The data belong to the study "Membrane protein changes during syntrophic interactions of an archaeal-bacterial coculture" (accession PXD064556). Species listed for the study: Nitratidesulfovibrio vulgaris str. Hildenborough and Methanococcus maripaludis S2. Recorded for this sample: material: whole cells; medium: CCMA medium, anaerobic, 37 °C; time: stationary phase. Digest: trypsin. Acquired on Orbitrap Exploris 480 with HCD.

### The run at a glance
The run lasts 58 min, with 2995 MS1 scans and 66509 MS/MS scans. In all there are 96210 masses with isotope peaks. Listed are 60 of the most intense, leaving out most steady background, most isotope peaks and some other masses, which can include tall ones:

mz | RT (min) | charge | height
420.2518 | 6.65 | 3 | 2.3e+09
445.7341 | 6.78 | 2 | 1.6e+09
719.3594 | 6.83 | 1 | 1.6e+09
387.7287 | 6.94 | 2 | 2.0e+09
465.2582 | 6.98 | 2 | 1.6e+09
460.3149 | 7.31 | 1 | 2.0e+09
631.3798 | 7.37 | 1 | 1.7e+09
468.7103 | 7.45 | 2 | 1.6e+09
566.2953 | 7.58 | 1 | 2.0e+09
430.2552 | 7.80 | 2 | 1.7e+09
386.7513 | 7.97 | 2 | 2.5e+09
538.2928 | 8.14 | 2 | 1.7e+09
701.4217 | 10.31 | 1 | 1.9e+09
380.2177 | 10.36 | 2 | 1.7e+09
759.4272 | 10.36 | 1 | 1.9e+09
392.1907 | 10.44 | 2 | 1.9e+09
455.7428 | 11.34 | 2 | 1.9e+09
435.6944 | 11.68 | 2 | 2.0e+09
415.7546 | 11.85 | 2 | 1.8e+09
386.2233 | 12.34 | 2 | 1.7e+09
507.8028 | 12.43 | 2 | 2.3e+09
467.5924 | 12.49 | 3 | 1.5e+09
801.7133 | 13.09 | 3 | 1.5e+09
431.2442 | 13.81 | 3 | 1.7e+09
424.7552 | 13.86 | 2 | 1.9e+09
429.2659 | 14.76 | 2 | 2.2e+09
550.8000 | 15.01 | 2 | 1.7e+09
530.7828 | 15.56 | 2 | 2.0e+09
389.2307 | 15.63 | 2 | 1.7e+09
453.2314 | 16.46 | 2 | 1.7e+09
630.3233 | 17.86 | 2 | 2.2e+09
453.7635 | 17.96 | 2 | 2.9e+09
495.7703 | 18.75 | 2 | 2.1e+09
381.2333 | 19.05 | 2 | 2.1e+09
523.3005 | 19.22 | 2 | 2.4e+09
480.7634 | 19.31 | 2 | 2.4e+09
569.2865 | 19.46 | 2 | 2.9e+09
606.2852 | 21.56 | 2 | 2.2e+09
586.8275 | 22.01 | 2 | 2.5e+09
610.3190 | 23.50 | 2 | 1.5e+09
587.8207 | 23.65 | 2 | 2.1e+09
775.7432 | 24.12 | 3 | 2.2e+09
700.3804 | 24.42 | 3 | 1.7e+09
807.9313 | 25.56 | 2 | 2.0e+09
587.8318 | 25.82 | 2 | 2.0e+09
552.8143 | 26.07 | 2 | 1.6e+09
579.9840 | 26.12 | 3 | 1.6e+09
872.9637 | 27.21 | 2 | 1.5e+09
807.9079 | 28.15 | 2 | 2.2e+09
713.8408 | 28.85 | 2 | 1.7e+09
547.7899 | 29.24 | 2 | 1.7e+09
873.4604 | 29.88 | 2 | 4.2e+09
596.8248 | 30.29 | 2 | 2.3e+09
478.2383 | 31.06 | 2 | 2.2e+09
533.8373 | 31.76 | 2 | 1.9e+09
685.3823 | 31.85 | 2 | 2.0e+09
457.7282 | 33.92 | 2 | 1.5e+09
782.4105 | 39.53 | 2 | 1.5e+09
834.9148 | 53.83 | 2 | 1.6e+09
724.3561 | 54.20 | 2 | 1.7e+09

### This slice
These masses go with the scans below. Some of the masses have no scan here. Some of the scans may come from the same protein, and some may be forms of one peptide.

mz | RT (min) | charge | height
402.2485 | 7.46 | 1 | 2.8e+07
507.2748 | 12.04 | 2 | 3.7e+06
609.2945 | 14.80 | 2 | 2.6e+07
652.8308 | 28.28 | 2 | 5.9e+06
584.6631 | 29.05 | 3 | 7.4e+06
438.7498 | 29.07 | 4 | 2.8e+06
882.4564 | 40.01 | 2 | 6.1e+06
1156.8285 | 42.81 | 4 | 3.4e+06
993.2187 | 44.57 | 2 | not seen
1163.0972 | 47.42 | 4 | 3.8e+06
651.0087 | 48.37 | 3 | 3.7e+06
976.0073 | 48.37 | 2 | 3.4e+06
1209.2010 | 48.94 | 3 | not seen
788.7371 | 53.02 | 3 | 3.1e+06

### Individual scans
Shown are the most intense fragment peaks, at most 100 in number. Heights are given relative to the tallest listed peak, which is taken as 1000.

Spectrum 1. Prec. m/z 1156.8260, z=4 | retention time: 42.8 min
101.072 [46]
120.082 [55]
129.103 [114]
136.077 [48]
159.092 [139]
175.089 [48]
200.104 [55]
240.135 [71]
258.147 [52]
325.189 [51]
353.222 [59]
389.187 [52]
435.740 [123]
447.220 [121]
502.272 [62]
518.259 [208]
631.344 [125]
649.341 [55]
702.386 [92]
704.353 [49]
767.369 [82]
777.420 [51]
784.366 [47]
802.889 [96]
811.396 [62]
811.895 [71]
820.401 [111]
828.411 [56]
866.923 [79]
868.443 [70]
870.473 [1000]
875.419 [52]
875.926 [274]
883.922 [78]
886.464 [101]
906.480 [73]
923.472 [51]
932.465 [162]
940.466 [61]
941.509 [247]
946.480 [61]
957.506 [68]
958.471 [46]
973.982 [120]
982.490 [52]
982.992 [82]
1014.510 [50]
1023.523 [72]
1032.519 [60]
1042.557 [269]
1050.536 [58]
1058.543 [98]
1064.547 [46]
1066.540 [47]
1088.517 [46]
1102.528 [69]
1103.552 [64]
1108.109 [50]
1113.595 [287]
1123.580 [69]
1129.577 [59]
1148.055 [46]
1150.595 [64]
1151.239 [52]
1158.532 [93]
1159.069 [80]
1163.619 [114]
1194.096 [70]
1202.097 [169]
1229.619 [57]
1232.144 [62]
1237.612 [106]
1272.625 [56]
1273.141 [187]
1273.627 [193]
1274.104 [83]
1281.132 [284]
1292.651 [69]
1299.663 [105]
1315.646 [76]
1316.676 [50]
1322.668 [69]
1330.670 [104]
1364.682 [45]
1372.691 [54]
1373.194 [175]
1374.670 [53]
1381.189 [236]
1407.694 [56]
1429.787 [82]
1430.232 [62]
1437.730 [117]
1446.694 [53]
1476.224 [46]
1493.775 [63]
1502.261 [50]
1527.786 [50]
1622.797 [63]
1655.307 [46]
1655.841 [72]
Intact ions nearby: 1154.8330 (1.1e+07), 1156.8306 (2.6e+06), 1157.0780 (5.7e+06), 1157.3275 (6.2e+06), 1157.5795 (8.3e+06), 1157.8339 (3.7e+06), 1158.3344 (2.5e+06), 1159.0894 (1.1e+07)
Interpreted peaks: -
Sequences that fit: no reliable match

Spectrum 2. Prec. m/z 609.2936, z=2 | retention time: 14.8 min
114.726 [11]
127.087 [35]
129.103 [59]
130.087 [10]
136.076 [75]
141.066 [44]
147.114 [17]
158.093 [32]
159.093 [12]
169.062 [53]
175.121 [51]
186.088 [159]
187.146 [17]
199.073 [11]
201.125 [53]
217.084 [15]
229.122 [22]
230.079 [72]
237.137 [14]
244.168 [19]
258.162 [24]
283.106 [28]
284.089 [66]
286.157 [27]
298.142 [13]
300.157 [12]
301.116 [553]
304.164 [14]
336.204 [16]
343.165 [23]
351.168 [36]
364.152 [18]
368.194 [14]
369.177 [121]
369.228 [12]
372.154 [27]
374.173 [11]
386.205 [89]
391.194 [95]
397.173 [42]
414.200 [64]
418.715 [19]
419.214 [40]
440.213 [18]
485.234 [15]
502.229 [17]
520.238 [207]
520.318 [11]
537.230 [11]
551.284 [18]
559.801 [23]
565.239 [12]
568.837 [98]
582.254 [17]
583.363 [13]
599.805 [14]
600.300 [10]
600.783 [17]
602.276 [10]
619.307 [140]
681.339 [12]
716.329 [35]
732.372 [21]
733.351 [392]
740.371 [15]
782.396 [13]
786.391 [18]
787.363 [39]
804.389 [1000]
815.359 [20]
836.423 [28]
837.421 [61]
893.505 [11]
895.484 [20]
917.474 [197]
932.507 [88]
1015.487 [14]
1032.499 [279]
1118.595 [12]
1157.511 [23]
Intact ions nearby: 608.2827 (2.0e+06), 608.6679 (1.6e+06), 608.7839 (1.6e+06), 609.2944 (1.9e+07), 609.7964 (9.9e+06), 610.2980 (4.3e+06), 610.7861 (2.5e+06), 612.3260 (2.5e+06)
Interpreted peaks: y1 = 175.121; y2 = 304.164; y3 = 391.194; y4 = 520.238; y5 = 619.307; y6 = 733.351; y7 = 804.389; y8 = 917.474; y9 = 1032.499; b2 = 186.088; b3 = 301.116; b4 = 414.200; b5 = 485.234; y4-18 = 502.229; y5-17 = 602.276; y6-17 = 716.329; y7-17 = 787.363; b2-17 = 169.062; b3-18 = 283.106; b3-17 = 284.089; b4-17 = 397.173; b6-17 = 582.254; a2 = 158.093; a4 = 386.205; prec-17^2 = 600.783; internal ES-18 = 199.073; internal ES = 217.084; internal ND = 230.079; internal DIA = 300.157; internal NDI = 343.165
Sequences that fit:
  ANDIANVESER, probability 99%
From: Periplasmic copper-binding protein NosD beta helix domain-containing protein (MMP0998, Q6LYJ3, Methanococcus maripaludis)

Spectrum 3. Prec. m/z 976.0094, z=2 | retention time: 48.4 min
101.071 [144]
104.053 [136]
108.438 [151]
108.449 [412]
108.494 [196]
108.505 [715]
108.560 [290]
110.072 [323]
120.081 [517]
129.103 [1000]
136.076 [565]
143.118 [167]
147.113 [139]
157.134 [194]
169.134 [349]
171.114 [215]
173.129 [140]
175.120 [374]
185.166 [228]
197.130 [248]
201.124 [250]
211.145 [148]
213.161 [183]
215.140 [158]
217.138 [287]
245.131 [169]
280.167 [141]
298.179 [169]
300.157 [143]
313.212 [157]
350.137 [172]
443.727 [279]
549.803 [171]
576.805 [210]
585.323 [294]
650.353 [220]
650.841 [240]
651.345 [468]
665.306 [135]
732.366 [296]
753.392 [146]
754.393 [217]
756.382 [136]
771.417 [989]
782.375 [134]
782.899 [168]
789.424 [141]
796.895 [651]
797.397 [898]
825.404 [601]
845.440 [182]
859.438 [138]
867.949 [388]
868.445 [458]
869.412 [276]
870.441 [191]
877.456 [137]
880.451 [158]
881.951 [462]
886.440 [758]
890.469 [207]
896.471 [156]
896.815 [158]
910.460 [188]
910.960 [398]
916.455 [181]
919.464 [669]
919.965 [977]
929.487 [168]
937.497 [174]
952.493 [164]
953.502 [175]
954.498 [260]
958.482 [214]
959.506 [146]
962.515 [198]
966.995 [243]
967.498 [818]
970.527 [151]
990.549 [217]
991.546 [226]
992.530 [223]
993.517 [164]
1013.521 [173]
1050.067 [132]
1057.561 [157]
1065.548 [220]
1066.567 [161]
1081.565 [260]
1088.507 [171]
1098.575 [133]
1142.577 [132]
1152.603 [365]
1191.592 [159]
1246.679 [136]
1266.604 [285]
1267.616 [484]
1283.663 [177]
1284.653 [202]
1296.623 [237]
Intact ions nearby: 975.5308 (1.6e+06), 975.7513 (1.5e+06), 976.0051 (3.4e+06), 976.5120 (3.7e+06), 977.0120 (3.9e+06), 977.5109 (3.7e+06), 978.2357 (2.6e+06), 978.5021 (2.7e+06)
Interpreted peaks: y6 = 651.345; y7 = 782.375; y9 = 952.493; b2 = 313.212; b6 = 771.417; b7 = 886.440; b9 = 1098.575; b9^2 = 549.803; b10^2 = 585.323; b11^2 = 650.841; b12^2 = 732.366; b13^2 = 796.895; b14^2 = 825.404; b15^2 = 881.951; b16^2 = 910.460; y2-18 = 171.114; b6-18 = 753.392; b6-17 = 754.393; b7-18 = 868.445; b7-17 = 869.412; b9-17 = 1081.565; b10-17 = 1152.603; b10-17^2 = 576.805; b11-17 = 1283.663; prec-18^2 = 966.995; prec-17^2 = 967.498; internal EGL = 300.157; internal YEG = 350.137; immonium M = 104.053; immonium Y = 136.076; b13^2 iso1 = 797.397; b16^2 iso1 = 910.960; y9 iso1 = 953.502
Sequences that fit:
  RRETLDDLVAMYEGLGL, probability 99%
From: Diaminopimelate decarboxylase (lysA-2, Q728N7, Nitratidesulfovibrio vulgaris)

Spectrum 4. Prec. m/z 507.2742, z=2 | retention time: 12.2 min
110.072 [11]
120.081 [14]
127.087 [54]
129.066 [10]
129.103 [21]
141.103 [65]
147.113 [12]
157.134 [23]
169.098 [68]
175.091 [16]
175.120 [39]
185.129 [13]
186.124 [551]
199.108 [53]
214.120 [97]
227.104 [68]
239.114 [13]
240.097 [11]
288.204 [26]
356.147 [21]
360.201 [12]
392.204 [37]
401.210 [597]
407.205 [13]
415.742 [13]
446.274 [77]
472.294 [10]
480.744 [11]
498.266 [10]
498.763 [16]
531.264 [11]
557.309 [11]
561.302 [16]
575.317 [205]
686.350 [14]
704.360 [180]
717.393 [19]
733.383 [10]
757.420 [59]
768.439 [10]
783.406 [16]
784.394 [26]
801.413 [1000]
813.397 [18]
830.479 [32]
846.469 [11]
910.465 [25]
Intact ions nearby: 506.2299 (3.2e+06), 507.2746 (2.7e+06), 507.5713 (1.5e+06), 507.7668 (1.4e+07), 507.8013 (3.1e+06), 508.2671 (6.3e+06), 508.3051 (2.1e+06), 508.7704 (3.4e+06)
Interpreted peaks: y1 = 175.120; y2 = 288.204; y5 = 561.302; y7 = 757.420; b2-18 = 239.114; b2-17 = 240.097; prec-18^2 = 498.266; prec-17^2 = 498.763
Sequences that fit:
  QQPVASDLR, probability 90%
From: Phosphate-specific transport system accessory protein PhoU (MMP1099, Q6LY92, Methanococcus maripaludis)
Likely co-fragmented peptide: NVPEEGTIR, 2+, precursor 507.77. Ions: b2 = 214.120; y4 = 446.274; y5 = 575.317; y6 = 704.360; y7 = 801.413

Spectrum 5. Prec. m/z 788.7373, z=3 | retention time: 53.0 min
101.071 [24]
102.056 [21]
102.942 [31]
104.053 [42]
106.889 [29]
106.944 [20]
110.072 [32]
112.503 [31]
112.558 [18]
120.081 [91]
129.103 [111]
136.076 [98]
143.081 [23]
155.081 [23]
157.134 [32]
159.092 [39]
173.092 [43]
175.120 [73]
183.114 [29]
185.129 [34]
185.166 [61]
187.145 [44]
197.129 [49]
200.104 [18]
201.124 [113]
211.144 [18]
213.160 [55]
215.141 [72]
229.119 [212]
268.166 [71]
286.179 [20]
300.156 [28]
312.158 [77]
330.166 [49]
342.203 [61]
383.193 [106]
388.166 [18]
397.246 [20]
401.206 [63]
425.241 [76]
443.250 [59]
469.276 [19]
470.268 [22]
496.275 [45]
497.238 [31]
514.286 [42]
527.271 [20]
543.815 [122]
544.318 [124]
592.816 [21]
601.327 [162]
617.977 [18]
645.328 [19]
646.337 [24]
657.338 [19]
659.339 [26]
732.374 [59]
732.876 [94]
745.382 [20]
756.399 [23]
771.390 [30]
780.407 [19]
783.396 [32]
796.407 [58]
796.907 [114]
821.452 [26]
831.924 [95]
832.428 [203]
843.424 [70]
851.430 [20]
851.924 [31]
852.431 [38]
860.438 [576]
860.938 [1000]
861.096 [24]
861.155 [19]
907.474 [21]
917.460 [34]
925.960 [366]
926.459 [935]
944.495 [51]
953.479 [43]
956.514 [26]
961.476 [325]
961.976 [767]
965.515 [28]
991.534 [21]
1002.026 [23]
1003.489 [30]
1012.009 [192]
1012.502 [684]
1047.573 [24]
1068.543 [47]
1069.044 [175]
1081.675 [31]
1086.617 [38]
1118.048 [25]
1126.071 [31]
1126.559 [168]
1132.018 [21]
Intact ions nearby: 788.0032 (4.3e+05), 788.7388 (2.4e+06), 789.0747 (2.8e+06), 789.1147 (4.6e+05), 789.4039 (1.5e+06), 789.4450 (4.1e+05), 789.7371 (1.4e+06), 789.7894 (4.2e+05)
Interpreted peaks: y1 = 175.120; y7 = 860.438; y9 = 1086.617; y9^2 = 543.815; y10^2 = 601.327; y12^2 = 732.374; y13^2 = 796.407; y14^2 = 831.924; y16^2 = 925.960; y17^2 = 961.476; y18^2 = 1012.009; y19^2 = 1068.543; y20^2 = 1126.071; b2 = 229.119; b3 = 342.203; b4 = 443.250; b5 = 514.286; b6 = 645.328; y6-17 = 756.399; y7-17 = 843.424; y8-17 = 956.514; y10-17^2 = 592.816; y15-18^2 = 851.430; y15-17^2 = 851.924; y18-17^2 = 1003.489; b4-18 = 425.241; b5-18 = 496.275; a2 = 201.124; internal LTA-18 = 268.166; internal LTA = 286.179; internal DLT-18 = 312.158; internal DLT = 330.166; internal MGAQ = 388.166; internal DLTA = 401.206; immonium Q = 101.071; immonium M = 104.053; immonium F = 120.081; immonium W = 159.092; y9^2 iso1 = 544.318; y12^2 iso1 = 732.876; y15-17^2 iso1 = 852.431
Sequences that fit:
  LDLTAMGAQFDDLISGWAQRR, probability 99%
From: Diaminopimelate decarboxylase (lysA-2, Q728N7, Nitratidesulfovibrio vulgaris)

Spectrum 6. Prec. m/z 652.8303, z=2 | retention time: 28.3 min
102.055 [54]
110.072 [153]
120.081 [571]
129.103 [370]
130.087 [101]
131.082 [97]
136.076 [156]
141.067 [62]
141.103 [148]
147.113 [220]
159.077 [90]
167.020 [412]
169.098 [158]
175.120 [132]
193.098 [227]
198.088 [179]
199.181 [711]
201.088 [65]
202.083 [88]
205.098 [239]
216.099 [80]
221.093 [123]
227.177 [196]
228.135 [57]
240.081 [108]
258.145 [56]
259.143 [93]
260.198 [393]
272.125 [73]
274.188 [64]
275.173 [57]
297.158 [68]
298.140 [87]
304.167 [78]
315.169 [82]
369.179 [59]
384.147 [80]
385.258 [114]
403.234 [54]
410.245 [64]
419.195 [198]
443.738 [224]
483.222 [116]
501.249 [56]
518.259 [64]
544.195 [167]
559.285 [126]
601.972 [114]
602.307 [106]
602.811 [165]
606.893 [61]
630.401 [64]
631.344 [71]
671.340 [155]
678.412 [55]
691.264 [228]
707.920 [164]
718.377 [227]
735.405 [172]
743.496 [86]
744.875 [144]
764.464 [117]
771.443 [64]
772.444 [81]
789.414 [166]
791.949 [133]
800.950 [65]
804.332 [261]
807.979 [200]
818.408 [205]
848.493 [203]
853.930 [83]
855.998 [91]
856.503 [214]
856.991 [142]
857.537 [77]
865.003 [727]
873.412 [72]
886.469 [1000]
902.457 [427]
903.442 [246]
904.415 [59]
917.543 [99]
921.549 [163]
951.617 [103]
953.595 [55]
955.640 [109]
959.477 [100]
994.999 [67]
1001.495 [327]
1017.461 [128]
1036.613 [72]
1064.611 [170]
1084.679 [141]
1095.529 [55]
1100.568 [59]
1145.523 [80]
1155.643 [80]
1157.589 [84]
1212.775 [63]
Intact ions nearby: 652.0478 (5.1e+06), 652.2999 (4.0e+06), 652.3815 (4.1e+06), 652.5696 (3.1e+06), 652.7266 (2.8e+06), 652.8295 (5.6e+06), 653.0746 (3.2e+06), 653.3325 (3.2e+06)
Interpreted peaks: y1 = 175.120; y2 = 274.188; y3 = 403.234; y4 = 518.259; y5 = 631.344; y6 = 718.377; y7 = 789.414; y8 = 886.469; y8^2 = 443.738; y9 = 1001.495; y9^2 = 501.249; y10 = 1100.568; y11 = 1157.589; b2 = 205.098; b3 = 304.167; b4 = 419.195; internal GVD = 272.125; internal GVDP = 369.179; immonium E = 102.055; immonium F = 120.081
Sequences that fit:
  FGVDPASIDEVR, probability 99%
From: Diaminopimelate decarboxylase (lysA-2, Q728N7, Nitratidesulfovibrio vulgaris)
Likely co-fragmented peptide: IINSLSDKEVILRVDLK, 3+, precursor 652.39. Ions: y1 = 147.113; b2 = 227.177; y2 = 260.198; y5 = 630.401; y8 = 955.640; y9 = 1084.679; y10 = 1212.775

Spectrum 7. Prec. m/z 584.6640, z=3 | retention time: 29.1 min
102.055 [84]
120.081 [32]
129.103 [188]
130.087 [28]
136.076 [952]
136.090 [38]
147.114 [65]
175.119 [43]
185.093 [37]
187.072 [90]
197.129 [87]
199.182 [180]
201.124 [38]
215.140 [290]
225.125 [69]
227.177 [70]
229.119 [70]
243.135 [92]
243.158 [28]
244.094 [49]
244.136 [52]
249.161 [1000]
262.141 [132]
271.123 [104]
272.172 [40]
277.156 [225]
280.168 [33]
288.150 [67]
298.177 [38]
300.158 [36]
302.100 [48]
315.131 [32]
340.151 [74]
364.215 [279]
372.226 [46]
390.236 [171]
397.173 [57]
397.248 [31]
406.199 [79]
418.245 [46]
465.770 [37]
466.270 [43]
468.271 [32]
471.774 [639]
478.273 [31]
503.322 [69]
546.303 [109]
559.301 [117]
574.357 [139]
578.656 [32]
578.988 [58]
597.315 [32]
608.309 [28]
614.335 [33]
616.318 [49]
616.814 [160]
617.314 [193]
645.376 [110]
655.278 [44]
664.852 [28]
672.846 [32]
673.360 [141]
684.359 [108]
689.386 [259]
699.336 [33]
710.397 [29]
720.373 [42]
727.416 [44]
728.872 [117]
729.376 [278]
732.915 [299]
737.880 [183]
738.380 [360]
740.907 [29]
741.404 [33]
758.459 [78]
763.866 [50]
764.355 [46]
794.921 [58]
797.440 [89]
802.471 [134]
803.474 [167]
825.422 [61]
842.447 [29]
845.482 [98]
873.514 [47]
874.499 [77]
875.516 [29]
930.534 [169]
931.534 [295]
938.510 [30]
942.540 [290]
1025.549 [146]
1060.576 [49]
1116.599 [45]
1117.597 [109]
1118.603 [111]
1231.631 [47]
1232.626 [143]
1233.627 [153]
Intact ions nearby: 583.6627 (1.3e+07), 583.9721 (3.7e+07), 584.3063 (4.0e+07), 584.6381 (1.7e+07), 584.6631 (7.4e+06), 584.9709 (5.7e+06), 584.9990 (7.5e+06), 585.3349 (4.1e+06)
Interpreted peaks: y1 = 175.119; y2 = 272.172; y5 = 614.335; y6 = 727.416; y6^2 = 364.215; y7 = 842.447; y8^2 = 478.273; y13^2 = 732.915; b2 = 288.150; b6 = 684.359; b7 = 797.440; b9 = 1025.549; b13^2 = 740.907; y4-17 = 468.271; y5-17 = 597.315; y6-17 = 710.397; y7-17 = 825.422; y8-17 = 938.510; b2-17 = 271.123; prec-18^3 = 578.656; prec-17^3 = 578.988; immonium E = 102.055; b13^2 iso1 = 741.404
Sequences that fit:
  MRPAEVLIDLEGRPR, probability 90%
From: Diaminopimelate decarboxylase (lysA-2, Q728N7, Nitratidesulfovibrio vulgaris)
Likely co-fragmented peptide: YIELDGEGAIDAIKDK, 3+, precursor 583.97. Ions: y1 = 147.114; y2 = 262.141; b2 = 277.156; y3 = 390.236; b3 = 406.199; y4 = 503.322; y5 = 574.357; y6 = 689.386; y7 = 802.471; y9 = 930.534; y11 = 1116.599

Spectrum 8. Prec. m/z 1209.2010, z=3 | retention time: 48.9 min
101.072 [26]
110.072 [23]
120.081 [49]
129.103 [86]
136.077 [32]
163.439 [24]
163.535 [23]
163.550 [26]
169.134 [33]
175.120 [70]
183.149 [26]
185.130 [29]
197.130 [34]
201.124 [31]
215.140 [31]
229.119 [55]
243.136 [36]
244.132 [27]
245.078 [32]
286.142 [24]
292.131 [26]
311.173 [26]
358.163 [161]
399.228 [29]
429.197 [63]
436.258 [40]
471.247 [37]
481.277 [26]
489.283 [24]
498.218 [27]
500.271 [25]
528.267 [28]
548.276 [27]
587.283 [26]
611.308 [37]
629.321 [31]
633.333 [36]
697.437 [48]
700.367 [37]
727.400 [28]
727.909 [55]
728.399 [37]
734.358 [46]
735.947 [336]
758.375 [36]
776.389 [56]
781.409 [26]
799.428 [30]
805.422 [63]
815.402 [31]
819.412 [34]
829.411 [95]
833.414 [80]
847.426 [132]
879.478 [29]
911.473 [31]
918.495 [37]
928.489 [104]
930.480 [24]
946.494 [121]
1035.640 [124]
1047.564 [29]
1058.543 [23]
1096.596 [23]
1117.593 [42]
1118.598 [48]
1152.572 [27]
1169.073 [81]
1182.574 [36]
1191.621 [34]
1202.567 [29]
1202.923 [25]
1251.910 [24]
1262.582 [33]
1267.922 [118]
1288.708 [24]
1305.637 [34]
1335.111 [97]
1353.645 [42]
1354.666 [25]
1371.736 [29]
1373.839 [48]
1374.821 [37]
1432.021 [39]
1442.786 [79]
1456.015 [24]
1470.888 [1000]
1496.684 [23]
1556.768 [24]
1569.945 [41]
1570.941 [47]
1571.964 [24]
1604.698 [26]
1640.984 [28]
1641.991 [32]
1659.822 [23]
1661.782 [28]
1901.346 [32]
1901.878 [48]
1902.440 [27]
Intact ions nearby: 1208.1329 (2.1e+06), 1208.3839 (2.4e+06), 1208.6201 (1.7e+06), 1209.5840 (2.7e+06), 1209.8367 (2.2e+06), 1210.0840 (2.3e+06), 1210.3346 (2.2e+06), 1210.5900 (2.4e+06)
Interpreted peaks: -
Sequences that fit: unidentified

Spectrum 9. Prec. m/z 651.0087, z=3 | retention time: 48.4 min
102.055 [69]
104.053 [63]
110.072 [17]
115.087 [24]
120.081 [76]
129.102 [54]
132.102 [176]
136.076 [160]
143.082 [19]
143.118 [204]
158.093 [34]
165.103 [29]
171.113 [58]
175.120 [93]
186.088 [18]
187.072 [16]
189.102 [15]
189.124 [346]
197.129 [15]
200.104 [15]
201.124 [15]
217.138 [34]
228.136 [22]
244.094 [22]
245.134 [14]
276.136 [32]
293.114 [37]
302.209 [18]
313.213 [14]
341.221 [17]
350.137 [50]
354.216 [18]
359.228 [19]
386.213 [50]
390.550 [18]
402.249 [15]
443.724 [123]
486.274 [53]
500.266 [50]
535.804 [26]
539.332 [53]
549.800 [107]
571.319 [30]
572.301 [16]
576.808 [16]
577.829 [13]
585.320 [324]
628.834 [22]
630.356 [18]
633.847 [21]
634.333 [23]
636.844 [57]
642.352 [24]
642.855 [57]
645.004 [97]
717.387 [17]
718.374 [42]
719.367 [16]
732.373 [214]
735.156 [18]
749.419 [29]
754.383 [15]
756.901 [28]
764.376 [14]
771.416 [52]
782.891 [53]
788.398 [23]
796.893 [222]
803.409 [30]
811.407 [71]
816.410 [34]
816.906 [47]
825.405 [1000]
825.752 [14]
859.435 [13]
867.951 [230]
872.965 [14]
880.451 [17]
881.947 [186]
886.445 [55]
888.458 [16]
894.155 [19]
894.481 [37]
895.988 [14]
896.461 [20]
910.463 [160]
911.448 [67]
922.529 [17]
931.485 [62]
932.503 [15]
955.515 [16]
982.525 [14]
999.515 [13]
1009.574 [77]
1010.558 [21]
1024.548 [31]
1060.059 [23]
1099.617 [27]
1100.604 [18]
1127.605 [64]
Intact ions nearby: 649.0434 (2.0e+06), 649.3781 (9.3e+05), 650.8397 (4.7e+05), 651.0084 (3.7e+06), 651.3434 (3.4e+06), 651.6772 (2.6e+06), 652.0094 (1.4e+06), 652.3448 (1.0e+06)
Same neutral mass as scan 3, at another charge and at about the same time. The peaks in common include scan 3's b7, b9^2, b10^2, b12^2, b13^2, b14^2, b15^2 and b16^2.
Interpreted peaks: y1 = 132.102; y2 = 189.124; y3 = 302.209; y4 = 359.228; b2 = 313.213; b6 = 771.416; b6^2 = 386.213; b7 = 886.445; b7^2 = 443.724; b8^2 = 500.266; b9^2 = 549.800; b10^2 = 585.320; b12^2 = 732.373; b13^2 = 796.893; b14^2 = 825.405; b15^2 = 881.947; b16^2 = 910.463; y2-18 = 171.113; y4-18 = 341.221; b6-17 = 754.383; b10-17^2 = 576.808; prec-18^3 = 645.004; internal EG = 187.072; internal GLG = 228.136; internal YE = 293.114; internal YEG = 350.137; immonium E = 102.055; immonium M = 104.053; immonium Y = 136.076
Sequences that fit:
  RRETLDDLVAMYEGLGL, probability 99%
From: Diaminopimelate decarboxylase (lysA-2, Q728N7, Nitratidesulfovibrio vulgaris)

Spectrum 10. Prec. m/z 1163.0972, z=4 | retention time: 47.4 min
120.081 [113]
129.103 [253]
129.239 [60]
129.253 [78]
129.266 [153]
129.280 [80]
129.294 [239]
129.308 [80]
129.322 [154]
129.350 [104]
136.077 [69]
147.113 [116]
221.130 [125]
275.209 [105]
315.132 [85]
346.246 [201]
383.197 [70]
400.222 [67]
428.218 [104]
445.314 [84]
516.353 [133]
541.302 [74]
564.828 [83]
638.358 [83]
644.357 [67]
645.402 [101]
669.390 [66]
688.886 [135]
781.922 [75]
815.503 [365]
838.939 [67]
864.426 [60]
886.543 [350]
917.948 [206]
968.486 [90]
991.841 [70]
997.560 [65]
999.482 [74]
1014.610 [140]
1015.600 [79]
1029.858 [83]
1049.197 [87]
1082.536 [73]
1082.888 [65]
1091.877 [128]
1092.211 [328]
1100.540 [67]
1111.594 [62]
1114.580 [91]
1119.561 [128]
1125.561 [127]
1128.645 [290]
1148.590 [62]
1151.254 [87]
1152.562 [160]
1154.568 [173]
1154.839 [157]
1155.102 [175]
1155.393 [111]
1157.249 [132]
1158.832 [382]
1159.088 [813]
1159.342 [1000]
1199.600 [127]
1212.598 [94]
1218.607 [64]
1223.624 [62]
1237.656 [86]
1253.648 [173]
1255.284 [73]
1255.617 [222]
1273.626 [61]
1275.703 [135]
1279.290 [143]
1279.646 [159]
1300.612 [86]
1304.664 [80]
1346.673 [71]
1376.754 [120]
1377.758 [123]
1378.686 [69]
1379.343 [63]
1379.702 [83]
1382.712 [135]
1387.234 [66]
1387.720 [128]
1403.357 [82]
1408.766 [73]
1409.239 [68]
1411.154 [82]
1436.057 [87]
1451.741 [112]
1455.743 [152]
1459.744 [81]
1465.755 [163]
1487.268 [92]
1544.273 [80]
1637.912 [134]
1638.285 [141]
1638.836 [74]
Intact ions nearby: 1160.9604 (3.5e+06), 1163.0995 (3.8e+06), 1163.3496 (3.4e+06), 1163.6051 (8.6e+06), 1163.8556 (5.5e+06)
Interpreted peaks: -
Sequences that fit: no reliable match

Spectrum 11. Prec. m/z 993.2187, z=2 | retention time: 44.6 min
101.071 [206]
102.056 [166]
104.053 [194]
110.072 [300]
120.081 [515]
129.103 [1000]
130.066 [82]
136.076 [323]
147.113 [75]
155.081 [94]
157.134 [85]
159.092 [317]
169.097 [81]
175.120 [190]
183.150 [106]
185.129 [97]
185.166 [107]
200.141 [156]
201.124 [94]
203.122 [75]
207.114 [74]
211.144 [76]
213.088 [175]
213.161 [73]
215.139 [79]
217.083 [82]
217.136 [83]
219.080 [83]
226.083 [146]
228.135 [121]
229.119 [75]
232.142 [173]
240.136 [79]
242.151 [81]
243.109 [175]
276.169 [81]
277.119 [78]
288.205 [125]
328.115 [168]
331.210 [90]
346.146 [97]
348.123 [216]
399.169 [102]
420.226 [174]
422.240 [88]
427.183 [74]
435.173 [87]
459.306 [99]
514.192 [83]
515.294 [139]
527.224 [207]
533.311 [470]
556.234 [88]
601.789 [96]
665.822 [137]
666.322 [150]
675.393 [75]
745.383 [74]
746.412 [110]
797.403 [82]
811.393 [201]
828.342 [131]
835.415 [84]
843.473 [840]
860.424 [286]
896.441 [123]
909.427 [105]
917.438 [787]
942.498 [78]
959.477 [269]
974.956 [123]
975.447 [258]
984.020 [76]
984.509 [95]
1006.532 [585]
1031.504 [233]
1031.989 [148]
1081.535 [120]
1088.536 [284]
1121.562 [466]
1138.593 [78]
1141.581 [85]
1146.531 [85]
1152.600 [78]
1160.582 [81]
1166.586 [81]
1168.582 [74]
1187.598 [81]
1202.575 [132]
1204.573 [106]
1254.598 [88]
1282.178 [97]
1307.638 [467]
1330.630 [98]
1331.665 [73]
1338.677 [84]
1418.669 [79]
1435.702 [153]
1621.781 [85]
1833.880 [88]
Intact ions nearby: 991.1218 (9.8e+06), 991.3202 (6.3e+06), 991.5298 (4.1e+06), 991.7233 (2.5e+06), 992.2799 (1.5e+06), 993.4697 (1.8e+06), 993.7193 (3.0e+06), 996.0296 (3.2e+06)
Interpreted peaks: -
Sequences that fit: unknown

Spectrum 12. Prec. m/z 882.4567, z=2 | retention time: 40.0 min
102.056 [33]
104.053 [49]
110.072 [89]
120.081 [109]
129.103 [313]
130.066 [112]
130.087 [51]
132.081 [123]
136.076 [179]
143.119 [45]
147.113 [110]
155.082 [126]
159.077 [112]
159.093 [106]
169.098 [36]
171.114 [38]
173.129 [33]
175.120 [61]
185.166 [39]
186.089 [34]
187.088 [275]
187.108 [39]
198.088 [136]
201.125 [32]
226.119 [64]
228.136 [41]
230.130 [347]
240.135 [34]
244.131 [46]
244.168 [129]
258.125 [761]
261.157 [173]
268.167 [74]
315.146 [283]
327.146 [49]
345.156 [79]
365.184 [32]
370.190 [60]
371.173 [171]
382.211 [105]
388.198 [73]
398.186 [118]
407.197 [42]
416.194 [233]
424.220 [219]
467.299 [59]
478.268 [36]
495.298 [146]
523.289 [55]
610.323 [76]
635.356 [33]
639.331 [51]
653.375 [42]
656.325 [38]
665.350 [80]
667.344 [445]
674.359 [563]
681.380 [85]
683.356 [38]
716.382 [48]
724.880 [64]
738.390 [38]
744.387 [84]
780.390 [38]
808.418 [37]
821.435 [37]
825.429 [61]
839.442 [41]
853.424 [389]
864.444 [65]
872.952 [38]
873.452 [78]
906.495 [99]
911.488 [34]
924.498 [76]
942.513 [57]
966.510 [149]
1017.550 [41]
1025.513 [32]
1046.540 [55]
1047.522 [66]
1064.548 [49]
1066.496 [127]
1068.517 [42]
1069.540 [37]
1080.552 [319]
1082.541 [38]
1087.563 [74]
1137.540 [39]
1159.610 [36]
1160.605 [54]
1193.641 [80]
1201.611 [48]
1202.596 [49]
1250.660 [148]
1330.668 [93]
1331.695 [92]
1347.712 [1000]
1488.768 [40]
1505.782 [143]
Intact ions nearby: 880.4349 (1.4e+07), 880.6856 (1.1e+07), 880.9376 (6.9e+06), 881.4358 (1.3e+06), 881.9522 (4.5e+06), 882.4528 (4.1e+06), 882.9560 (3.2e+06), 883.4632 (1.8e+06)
Interpreted peaks: y1 = 147.113; y2 = 261.157; y3 = 424.220; y4 = 523.289; y5 = 610.323; y6 = 667.344; y7 = 853.424; y8 = 966.510; y9 = 1080.552; y10 = 1193.641; y11 = 1250.660; y12 = 1347.712; y12^2 = 674.359; y13^2 = 724.880; y14 = 1505.782; b2 = 258.125; b3 = 315.146; b4 = 416.194; b7 = 683.356; y1-18 = 129.103; y1-17 = 130.087; y2-17 = 244.131; y3-17 = 407.197; y14-17 = 1488.768; y14-18^2 = 744.387; b4-18 = 398.186; b7-18 = 665.350; a2 = 230.130; a4 = 388.198; prec-18^2 = 872.952; internal GI-28 = 143.119; internal PG = 155.082; internal GT = 159.077; internal SV-18 = 169.098; internal GI = 171.114; internal SV = 187.108; internal IN = 228.136; internal PGI = 268.167; internal WGT-18 = 327.146; internal WGT = 345.156; internal PGIN = 382.211; internal PGINL = 495.298; internal PGINLW = 681.380; immonium Y = 136.076; immonium W = 159.093; prec-18^2 iso1 = 873.452
Sequences that fit:
  AWGTPGINLWGSVYNK selected as M+1, probability 99%
From: Periplasmic copper-binding protein NosD beta helix domain-containing protein (MMP0998, Q6LYJ3, Methanococcus maripaludis)

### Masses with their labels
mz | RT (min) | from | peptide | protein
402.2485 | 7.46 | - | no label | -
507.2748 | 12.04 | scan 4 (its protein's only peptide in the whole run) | QQPVASDLR | Phosphate-specific transport system accessory protein PhoU (Q6LY92) (rests on one peptide)
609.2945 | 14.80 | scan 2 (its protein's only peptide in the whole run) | ANDIANVESER | Periplasmic copper-binding protein NosD beta helix domain-containing protein (Q6LYJ3) (rests on one peptide)
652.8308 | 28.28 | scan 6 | FGVDPASIDEVR | lysA-2
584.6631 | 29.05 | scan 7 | MRPAEVLIDLEGRPR | lysA-2
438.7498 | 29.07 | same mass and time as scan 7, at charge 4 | MRPAEVLIDLEGRPR | lysA-2
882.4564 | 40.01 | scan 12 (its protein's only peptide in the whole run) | AWGTPGINLWGSVYNK selected as M+1 | Periplasmic copper-binding protein NosD beta helix domain-containing protein (Q6LYJ3) (rests on one peptide)
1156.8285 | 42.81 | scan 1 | no label | -
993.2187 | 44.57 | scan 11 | no label | -
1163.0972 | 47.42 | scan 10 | no label | -
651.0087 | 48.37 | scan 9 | RRETLDDLVAMYEGLGL | lysA-2
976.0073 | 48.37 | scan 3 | RRETLDDLVAMYEGLGL | lysA-2
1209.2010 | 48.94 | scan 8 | no label | -
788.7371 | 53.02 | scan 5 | LDLTAMGAQFDDLISGWAQRR | lysA-2

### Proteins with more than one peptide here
- Scans 2 and 12: 2 peptides of Periplasmic copper-binding protein NosD beta helix domain-containing protein (MMP0998, Q6LYJ3, Methanococcus maripaludis). These scans cover residues 139-154 and 170-180 of its 218 residues.
- Scans 3, 5, 6, 7 and 9: 4 peptides of Diaminopimelate decarboxylase (lysA-2, Q728N7, Nitratidesulfovibrio vulgaris). These scans cover residues 168-179, 245-265, 387-401 and 405-421 of its 421 residues.